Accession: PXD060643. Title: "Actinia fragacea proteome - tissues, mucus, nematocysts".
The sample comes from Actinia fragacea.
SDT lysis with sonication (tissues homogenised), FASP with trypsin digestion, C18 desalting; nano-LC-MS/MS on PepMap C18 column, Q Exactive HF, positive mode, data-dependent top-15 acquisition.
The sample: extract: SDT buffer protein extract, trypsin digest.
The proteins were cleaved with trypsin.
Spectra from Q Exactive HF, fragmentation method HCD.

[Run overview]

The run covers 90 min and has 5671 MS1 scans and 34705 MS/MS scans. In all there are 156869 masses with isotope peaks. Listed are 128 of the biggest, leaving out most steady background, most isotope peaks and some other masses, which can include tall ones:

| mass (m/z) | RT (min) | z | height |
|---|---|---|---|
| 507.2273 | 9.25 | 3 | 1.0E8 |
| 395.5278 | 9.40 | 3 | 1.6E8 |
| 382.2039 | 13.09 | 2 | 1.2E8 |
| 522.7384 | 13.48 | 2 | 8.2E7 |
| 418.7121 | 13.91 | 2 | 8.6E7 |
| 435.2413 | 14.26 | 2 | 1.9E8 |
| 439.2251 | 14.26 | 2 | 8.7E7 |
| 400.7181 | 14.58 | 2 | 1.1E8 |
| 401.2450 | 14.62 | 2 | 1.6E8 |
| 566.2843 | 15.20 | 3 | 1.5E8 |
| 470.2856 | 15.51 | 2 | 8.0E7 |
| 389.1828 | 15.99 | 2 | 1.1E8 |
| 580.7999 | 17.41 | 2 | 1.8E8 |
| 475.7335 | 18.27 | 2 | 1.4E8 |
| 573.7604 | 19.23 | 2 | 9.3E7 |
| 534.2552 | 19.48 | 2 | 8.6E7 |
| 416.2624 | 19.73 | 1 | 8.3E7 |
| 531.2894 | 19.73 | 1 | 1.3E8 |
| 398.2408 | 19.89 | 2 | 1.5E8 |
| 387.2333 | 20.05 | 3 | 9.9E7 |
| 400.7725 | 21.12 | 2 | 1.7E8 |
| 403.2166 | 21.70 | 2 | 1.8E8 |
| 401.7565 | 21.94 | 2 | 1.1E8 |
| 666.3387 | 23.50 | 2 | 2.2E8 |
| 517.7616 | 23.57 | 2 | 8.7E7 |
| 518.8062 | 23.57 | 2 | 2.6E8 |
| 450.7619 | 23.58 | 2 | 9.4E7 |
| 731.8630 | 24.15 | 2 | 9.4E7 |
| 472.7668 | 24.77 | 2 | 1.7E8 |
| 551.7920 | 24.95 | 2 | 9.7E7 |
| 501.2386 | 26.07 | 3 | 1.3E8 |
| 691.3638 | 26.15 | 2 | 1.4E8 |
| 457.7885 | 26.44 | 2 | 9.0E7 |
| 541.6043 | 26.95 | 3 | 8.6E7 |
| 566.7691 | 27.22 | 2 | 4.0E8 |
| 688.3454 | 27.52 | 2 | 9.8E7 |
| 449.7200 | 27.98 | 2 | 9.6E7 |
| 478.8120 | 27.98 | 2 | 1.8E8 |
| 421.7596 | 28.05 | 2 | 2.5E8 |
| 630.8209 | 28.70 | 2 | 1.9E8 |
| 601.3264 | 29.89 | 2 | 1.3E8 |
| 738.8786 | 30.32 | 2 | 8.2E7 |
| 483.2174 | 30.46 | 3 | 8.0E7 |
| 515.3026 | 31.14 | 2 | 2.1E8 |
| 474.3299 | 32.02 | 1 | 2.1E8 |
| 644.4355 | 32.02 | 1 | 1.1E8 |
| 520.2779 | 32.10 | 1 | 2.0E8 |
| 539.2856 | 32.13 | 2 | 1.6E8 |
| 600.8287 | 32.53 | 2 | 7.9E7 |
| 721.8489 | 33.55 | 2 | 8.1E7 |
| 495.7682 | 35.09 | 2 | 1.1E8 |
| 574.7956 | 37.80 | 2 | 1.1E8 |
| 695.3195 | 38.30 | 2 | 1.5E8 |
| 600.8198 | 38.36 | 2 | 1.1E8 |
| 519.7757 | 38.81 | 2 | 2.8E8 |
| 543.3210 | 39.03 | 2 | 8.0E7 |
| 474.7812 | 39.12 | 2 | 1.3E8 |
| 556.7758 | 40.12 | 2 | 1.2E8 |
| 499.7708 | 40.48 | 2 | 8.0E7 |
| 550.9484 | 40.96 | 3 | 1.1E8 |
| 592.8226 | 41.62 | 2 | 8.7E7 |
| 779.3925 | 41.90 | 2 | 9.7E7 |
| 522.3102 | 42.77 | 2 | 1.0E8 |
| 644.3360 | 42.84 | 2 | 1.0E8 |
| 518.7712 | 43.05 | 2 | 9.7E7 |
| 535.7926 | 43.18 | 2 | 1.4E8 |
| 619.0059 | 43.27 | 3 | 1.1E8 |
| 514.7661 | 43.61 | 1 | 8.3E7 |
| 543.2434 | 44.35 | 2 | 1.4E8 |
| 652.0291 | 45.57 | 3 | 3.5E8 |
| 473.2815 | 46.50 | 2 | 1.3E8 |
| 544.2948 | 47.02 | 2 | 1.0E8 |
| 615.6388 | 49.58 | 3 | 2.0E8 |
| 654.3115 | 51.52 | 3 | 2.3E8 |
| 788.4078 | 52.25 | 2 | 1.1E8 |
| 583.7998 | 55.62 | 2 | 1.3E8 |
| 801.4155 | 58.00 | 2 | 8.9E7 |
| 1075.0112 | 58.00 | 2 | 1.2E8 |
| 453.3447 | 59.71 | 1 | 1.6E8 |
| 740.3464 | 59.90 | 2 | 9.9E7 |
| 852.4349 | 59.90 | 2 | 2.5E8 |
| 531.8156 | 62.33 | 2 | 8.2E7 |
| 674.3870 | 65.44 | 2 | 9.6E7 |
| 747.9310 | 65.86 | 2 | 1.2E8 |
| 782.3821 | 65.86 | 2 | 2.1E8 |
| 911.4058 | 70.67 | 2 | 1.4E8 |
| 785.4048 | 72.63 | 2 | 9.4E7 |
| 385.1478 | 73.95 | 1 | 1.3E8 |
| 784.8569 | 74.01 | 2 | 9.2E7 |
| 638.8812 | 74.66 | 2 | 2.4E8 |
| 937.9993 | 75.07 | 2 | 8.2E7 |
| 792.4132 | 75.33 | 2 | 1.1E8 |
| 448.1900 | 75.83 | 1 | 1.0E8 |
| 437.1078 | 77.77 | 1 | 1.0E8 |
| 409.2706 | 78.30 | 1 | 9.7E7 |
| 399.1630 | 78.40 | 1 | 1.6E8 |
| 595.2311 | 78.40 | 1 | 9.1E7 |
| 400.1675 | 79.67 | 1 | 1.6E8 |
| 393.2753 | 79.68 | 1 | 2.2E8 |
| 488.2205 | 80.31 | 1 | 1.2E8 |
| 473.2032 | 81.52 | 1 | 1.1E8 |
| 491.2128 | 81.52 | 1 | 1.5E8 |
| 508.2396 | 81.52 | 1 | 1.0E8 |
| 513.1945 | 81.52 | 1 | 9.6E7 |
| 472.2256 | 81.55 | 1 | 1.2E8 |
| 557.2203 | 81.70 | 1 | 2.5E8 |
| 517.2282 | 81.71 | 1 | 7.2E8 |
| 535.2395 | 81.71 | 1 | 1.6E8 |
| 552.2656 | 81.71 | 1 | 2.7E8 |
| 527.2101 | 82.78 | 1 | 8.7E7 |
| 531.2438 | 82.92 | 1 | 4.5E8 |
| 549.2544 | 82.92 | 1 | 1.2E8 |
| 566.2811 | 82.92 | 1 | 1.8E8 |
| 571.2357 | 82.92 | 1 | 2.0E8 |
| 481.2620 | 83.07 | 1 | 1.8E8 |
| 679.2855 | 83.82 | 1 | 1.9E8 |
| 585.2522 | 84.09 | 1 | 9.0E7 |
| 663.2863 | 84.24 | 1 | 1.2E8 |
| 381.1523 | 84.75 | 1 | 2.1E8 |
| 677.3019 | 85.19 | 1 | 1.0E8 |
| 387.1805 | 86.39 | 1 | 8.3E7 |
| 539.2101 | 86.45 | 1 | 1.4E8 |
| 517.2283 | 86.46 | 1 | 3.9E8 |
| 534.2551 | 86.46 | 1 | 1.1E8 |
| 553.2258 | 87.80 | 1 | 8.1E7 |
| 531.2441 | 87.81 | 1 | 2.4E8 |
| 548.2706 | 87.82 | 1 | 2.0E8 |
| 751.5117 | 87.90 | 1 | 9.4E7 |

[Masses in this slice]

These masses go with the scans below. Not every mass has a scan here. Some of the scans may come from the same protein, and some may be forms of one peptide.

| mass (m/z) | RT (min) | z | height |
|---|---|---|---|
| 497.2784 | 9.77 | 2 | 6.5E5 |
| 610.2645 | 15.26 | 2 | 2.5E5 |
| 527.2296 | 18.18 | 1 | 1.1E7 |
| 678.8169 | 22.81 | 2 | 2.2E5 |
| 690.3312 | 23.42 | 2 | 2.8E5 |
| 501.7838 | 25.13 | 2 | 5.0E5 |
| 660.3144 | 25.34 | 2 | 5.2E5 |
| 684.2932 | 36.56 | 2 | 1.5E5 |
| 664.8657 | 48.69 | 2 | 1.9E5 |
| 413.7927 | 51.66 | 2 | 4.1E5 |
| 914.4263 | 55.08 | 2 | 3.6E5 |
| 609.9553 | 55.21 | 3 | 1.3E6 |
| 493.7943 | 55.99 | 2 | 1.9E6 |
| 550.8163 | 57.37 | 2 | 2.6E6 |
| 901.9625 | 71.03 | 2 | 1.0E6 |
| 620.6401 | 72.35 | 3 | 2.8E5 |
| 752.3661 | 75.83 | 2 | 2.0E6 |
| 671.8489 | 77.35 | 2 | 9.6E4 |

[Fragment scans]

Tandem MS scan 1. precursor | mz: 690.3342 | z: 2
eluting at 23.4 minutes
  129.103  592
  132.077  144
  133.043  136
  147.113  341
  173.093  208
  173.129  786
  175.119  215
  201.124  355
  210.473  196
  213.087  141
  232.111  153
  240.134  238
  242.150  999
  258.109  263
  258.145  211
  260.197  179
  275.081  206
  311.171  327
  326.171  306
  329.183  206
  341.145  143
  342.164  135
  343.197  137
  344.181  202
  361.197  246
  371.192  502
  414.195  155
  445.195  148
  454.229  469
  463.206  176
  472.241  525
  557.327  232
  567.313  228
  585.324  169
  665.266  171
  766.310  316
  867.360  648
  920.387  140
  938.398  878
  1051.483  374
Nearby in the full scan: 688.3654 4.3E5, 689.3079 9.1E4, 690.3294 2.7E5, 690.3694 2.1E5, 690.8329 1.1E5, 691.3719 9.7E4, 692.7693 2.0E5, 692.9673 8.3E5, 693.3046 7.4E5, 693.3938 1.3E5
Labelled peaks: 175.119 y1 +R | 463.206 y3 +C(cam)Q | 665.266 y5 +SD | 766.310 y6 +T | 867.360 y7 +T | 938.398 y8 +A | 1051.483 y9 +L | 258.145 b3 +GVT | 329.183 b4 +A | 445.195 y3-H2O | 920.387 y8-H2O | 240.134 b3-H2O | 311.171 b4-H2O | 129.103 a2 | 133.043 Imm-C(cam)
Plausible peptides:
1) GVTALATTSDC(cam)QR [0.99]

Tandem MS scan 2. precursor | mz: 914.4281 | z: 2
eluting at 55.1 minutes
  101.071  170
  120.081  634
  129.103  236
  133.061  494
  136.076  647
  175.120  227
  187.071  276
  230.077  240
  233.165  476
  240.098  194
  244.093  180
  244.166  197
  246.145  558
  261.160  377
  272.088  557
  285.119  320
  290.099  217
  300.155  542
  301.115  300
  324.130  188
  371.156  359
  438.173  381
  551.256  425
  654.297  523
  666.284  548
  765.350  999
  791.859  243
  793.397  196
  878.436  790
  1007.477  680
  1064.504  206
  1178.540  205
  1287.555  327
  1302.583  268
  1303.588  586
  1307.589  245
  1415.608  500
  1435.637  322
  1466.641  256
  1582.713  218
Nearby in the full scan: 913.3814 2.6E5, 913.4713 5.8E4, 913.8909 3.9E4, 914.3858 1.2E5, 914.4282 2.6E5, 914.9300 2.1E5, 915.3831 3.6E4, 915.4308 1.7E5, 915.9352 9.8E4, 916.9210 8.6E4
Labelled peaks: 175.120 y1 +R | 1287.555 y10 | 1415.608 y12 +GA | 187.071 b2 +DA | 300.155 b3 +L
Plausible peptides:
1) DALLGAGNSWEELC(cam)HR [0.80]

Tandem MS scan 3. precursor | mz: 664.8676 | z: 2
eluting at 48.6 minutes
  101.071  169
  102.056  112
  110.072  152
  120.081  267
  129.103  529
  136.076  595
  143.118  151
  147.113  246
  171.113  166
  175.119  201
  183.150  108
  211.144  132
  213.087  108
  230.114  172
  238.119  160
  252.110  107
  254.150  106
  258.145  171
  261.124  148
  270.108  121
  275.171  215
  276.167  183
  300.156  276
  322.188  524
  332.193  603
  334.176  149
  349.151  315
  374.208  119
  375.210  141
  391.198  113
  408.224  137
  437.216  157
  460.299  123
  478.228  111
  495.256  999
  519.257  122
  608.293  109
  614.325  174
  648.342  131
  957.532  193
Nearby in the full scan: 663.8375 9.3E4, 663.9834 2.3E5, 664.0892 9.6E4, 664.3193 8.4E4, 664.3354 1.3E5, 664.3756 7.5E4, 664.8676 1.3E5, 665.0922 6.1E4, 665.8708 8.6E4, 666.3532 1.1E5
Labelled peaks: 147.113 y1 +K | 332.193 y3 +QG | 614.325 y6 +PQG | 261.124 b2 +YP | 374.208 b3 +L | 129.103 y1-H2O | 101.071 Imm-Q | 136.076 Imm-Y
Plausible peptides:
1) YPLLIDPQGQGK [0.90]

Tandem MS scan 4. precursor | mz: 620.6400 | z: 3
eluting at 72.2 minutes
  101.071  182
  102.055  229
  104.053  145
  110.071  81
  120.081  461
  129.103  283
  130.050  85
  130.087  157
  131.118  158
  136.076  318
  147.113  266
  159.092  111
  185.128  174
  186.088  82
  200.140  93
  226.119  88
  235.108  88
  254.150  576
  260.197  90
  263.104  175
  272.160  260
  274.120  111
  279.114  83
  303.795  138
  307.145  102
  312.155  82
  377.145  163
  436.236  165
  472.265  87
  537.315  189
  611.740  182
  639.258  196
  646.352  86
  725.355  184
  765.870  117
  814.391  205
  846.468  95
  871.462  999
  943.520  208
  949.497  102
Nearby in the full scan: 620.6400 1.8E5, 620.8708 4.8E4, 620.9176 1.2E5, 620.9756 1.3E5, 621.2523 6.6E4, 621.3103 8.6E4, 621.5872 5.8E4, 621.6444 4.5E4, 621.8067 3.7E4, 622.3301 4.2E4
Labelled peaks: no assignments
Plausible peptides: none found

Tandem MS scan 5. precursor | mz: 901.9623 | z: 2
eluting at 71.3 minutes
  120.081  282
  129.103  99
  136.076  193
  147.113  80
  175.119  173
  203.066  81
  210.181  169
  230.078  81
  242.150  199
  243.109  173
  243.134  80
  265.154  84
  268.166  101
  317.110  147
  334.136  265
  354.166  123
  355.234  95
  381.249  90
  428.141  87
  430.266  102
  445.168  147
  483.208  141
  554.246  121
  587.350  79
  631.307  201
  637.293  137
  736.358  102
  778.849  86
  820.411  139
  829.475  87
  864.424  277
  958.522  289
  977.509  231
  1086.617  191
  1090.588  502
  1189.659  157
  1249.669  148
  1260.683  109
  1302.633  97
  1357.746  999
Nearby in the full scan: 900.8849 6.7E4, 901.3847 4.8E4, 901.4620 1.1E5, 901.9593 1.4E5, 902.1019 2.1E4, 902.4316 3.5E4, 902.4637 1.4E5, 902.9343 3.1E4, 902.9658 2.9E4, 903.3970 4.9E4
Labelled peaks: 175.119 y1 +R | 587.350 y5 | 829.475 y7 +EI | 958.522 y8 +E | 1086.617 y9 +K | 1249.669 y10 +Y | 354.166 b3 +(pyro)-QEL | 483.208 b4 +E | 554.246 b5 +A | 136.076 Imm-Y
Plausible peptides:
1) (pyro)-QELEAYKEEIIEAVR [0.99]

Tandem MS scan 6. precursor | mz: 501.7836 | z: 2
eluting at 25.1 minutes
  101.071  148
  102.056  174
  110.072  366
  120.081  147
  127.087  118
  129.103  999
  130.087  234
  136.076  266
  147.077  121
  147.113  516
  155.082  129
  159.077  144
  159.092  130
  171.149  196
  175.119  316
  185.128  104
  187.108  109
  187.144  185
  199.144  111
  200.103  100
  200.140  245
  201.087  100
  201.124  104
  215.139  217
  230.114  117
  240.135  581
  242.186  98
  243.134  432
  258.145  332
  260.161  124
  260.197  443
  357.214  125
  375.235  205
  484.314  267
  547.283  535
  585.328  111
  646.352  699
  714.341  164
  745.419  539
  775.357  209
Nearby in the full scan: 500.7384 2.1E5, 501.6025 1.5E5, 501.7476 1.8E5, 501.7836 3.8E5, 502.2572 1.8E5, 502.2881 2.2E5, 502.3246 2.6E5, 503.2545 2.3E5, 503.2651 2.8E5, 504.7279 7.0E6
Labelled peaks: 175.119 y1 +R | 375.235 y3 +VT | 547.283 y5 +GD | 646.352 y6 +V | 745.419 y7 +V | 159.077 b2 +AS | 258.145 b3 +V | 357.214 b4 +V | 240.135 b3-H2O
Plausible peptides:
1) ASVVVGDVTR [0.99]

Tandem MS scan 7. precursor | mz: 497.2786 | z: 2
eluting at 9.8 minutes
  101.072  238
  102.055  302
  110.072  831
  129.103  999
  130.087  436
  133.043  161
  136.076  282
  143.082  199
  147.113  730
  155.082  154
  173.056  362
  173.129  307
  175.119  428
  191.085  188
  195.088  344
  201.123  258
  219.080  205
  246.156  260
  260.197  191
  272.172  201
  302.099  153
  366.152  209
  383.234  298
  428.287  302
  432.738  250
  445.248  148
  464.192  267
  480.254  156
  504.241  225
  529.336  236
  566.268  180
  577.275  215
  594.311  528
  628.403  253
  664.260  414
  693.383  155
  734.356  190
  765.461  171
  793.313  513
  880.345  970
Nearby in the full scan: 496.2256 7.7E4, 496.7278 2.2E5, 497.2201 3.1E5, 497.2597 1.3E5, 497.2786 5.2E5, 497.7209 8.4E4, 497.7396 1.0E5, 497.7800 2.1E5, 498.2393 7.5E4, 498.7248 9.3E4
Labelled peaks: 147.113 y1 +K | 260.197 y2 +L | 428.287 y4 +PA | 529.336 y5 +T | 628.403 y6 +V | 765.461 y7 +H | 383.234 y7++ | 366.152 b3 +NNH | 566.268 b5 +VT | 734.356 b7 +PA | 129.103 y1-H2O | 130.087 y1-NH3 | 110.072 Imm-H
Plausible peptides:
1) NNHVTPALK [0.99]

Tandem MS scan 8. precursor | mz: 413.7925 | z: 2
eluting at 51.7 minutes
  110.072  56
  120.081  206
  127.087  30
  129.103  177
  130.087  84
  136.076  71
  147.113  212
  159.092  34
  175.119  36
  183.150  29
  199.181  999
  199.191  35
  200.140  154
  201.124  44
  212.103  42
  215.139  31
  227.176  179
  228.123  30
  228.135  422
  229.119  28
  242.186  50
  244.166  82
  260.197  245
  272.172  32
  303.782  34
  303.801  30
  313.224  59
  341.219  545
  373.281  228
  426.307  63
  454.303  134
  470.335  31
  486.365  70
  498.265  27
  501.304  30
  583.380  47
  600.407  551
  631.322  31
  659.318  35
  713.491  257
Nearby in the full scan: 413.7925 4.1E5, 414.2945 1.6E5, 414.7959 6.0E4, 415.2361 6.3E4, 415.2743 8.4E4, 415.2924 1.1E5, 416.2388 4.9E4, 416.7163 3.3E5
Labelled peaks: 147.113 y1 +K | 260.197 y2 +L | 373.281 y3 +L | 486.365 y4 +L | 600.407 y5 +N | 713.491 y6 +L | 227.176 b2 +IL | 341.219 b3 +N | 454.303 b4 +L | 129.103 y1-H2O | 130.087 y1-NH3 | 242.186 y2-H2O | 583.380 y5-NH3 | 199.181 a2 | 313.224 a3 | 426.307 a4 | 200.140 int LN-CO | 228.135 int LN
Plausible peptides:
1) ILNLLLK [0.50]
2) ILNLILK [0.50]
These differ only by I and L, which have the same mass.

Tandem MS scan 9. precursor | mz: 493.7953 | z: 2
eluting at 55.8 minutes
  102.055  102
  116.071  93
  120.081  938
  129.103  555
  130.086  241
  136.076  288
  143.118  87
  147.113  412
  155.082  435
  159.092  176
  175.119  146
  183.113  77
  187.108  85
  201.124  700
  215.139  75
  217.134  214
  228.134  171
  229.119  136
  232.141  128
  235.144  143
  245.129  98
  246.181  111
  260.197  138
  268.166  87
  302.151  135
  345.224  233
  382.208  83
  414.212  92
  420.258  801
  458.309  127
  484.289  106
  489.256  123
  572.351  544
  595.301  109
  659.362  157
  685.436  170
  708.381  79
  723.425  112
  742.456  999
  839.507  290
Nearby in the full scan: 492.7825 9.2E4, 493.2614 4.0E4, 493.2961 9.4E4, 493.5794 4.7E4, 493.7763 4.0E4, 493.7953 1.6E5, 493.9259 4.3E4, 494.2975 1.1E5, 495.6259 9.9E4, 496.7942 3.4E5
Labelled peaks: 175.119 y1 +R | 232.141 y2 +G | 345.224 y3 +I | 458.309 y4 +I | 572.351 y5 +N | 685.436 y6 +I | 742.456 y7 +G | 839.507 y8 +P | 420.258 y8++ | 245.129 b2 +FP | 302.151 b3 +G | 217.134 a2 | 155.082 int PG | 228.134 int IN | 268.166 int PGI | 382.208 int PGIN | 120.081 Imm-F
Plausible peptides:
1) FPGINIIGR [0.99]

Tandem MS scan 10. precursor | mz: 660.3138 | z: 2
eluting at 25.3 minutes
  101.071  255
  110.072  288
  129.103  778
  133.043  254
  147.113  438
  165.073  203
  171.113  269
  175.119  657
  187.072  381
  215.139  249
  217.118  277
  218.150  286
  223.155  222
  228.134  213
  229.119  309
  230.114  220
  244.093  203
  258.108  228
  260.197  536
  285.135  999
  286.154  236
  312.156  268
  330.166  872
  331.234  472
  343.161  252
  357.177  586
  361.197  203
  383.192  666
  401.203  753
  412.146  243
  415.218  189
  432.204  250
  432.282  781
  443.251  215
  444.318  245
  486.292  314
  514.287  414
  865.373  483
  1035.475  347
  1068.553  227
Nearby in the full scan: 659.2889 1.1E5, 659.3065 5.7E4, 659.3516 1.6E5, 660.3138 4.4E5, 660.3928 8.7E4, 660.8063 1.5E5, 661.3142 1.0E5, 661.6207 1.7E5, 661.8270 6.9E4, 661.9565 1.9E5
Labelled peaks: no assignments
Plausible peptides: no confident match

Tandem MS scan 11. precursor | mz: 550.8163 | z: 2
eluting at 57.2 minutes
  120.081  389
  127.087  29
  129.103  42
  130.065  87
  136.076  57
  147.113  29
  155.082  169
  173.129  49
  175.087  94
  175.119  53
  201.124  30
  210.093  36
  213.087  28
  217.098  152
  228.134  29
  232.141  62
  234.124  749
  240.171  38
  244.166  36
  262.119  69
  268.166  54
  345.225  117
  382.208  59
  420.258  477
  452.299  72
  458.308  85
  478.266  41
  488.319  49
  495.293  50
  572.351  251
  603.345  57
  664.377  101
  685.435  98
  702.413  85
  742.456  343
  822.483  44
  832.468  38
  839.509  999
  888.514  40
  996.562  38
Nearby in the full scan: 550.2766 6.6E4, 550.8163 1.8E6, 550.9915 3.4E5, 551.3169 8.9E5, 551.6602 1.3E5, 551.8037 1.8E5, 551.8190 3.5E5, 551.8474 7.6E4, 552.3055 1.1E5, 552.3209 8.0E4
Compared with scan 9, this peptide measures about 114.04 Da heavier. Recurring here: that scan's y2, y3, y4, y5, y6, y7, y8 and y8++.
Labelled peaks: 175.119 y1 +R | 232.141 y2 +G | 345.225 y3 +I | 458.308 y4 +I | 572.351 y5 +N | 685.435 y6 +I | 742.456 y7 +G | 839.509 y8 +P | 420.258 y8++ | 262.119 b2 +NF | 822.483 y8-NH3 | 234.124 a2 | 127.087 int PG-CO | 155.082 int PG | 228.134 int IN | 268.166 int PGI | 382.208 int PGIN | 495.293 int PGINI | 120.081 Imm-F
Plausible peptides:
1) NFPGINIIGR [0.99]

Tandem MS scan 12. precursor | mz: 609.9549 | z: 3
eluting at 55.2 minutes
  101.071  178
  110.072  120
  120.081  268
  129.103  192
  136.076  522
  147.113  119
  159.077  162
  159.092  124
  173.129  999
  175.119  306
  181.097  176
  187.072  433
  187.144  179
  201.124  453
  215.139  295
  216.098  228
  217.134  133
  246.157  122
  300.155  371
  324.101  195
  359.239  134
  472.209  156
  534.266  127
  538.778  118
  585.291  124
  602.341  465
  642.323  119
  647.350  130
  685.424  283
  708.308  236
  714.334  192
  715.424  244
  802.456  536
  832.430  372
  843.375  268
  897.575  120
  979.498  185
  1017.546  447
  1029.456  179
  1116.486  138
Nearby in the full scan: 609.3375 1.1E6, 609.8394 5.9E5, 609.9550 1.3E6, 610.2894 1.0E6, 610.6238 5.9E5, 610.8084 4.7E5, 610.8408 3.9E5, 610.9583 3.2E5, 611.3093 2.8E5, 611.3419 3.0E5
Labelled peaks: 175.119 y1 +R | 472.209 y3 +C(cam)H | 585.291 y4 +L | 714.334 y5 +E | 843.375 y6 +E | 1029.456 y7 +W | 1116.486 y8 +S | 708.308 y12++ | 187.072 b2 +DA | 300.155 b3 +L | 159.077 a2 | 110.072 Imm-H | 159.092 Imm-W
Plausible peptides:
1) DALLGAGNSWEELC(cam)HR [0.99]

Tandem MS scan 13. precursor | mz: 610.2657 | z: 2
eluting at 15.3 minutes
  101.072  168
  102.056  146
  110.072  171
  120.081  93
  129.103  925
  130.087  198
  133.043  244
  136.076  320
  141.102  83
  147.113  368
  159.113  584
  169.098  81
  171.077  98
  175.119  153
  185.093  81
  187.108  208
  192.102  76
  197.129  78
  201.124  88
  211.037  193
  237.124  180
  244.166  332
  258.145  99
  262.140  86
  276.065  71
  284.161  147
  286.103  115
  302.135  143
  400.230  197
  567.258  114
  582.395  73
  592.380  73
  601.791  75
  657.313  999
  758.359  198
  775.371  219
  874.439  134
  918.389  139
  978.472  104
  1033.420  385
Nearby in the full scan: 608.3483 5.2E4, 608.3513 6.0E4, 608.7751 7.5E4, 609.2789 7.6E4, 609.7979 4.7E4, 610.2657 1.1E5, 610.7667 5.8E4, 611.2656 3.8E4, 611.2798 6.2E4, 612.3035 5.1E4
Labelled peaks: 175.119 y1 +R | 400.230 y4 +PAG | 657.313 y6 +PC(cam) | 758.359 y7 +T | 918.389 y8 +C(cam) | 1033.420 y9 +D | 187.108 b2 +SV | 302.135 b3 +D | 169.098 b2-H2O | 159.113 a2 | 133.043 Imm-C(cam)
Plausible peptides:
1) SVDC(cam)TPC(cam)PAGR [0.95]

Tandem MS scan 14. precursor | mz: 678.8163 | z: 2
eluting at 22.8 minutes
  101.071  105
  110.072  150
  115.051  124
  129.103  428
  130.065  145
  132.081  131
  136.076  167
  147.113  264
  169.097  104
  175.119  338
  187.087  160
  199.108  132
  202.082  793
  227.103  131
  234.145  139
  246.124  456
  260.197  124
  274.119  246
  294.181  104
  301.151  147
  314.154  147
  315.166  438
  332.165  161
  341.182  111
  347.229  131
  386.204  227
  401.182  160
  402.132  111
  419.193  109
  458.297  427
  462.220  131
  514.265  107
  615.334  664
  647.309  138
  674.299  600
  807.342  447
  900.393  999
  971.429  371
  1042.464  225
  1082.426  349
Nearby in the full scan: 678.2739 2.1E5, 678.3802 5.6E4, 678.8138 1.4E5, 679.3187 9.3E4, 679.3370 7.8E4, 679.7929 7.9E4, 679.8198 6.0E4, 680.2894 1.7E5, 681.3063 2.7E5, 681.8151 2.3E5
Labelled peaks: 147.113 y1 +K | 462.220 y4 +DAE | 674.299 y6 +PD | 900.393 y8 +PE | 971.429 y9 +A | 1042.464 y10 +A | 202.082 b2 +SN | 315.166 b3 +L | 386.204 b4 +A | 129.103 y1-H2O
Plausible peptides:
1) SNLAAPEPDDAEK [0.99]

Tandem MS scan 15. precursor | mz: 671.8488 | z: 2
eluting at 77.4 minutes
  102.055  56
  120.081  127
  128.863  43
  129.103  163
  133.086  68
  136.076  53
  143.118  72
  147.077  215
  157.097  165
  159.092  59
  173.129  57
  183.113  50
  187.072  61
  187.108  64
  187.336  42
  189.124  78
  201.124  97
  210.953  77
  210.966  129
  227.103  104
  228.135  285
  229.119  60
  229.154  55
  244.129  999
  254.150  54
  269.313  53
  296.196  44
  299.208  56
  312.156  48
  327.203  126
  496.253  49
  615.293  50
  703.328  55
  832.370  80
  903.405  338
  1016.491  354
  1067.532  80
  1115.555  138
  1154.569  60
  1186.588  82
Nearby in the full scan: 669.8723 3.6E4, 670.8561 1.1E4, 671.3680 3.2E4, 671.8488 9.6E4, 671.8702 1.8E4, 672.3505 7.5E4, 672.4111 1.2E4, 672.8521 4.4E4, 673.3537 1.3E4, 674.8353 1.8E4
Labelled peaks: no assignments
Plausible peptides: none found

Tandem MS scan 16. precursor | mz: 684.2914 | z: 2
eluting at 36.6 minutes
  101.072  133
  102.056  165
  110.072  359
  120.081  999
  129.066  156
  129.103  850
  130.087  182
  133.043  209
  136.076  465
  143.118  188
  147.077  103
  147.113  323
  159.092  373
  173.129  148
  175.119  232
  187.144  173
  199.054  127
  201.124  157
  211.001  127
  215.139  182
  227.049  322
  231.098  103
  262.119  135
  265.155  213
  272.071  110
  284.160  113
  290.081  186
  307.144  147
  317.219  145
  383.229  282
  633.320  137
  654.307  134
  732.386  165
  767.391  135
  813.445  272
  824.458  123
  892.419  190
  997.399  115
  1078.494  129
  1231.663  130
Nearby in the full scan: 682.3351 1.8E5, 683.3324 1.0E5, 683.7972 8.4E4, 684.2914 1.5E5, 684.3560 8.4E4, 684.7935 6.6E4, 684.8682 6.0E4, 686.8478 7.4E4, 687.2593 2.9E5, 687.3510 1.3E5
Labelled peaks: 147.113 y1 +K | 317.219 y3 +GI | 633.320 y6 +NSD | 732.386 y7 +V | 892.419 y8 +C(cam) | 1078.494 y9 +W | 290.081 b2 +EC(cam) | 129.103 y1-H2O | 130.087 y1-NH3 | 272.071 b2-H2O | 102.056 a1 | 133.043 Imm-C(cam) | 159.092 Imm-W
Plausible peptides:
1) EC(cam)WC(cam)VNSDGIK [0.98]

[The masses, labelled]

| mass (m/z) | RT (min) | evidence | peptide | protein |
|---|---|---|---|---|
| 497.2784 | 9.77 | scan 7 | NNHVTPALK | a variant or close relative of Uncharacterized protein LOC116286317 (A0A6P8H7E4) |
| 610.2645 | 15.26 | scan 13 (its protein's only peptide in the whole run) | SVDC(cam)TPC(cam)PAGR | Uncharacterized protein LOC116295520 (A0A6P8HS64) (rests on one peptide) |
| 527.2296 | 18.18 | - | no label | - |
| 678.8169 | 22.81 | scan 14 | SNLAAPEPDDAEK | 39S ribosomal protein L12, mitochondrial-like (A0A6P8IX02) |
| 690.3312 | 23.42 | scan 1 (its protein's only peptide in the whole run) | GVTALATTSDC(cam)QR | Cilia- and flagella-associated protein 52 (A0A6P8IKM7) (rests on one peptide) |
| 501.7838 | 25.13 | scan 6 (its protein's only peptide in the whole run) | ASVVVGDVTR | 3-hydroxyanthranilate 3,4-dioxygenase (A0A6P8IX06) (rests on one peptide) |
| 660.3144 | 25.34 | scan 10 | no label | - |
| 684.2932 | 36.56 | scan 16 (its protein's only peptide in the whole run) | EC(cam)WC(cam)VNSDGIK | Thyroglobulin-like (A0A6P8ICG6) (rests on one peptide) |
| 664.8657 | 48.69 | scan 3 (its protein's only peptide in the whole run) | YPLLIDPQGQGK | Dynein heavy chain 5, axonemal-like (A0A6P8J629) (rests on one peptide) |
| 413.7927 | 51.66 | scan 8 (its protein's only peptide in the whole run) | ILNLLLK (I or L uncertain) | Uncharacterized protein LOC116302909 (A0A6P8IMV2) (rests on one peptide) |
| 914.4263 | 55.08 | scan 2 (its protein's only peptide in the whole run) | DALLGAGNSWEELC(cam)HR (uncertain) | ADP-ribosylhydrolase ARH1 (A0A6P8I7S4), if the peptide is right (rests on one peptide) |
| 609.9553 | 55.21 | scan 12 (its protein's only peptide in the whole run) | DALLGAGNSWEELC(cam)HR | ADP-ribosylhydrolase ARH1 (A0A6P8I7S4) (rests on one peptide) |
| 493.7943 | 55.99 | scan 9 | FPGINIIGR | Uncharacterized protein LOC116286317 (A0A6P8H7E4) |
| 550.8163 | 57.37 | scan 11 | NFPGINIIGR | Uncharacterized protein LOC116286317 (A0A6P8H7E4) |
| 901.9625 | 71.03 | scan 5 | (pyro)-QELEAYKEEIIEAVR | Protein enabled homolog isoform X1 (A0A6P8I757) |
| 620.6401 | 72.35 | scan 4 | no label | - |
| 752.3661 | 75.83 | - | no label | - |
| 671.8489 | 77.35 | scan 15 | no label | - |

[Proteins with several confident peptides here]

- Scans 7, 9 and 11: 3 peptides of Uncharacterized protein LOC116286317 (LOC116286317, A0A6P8H7E4, Actinia tenebrosa) or of its close relatives.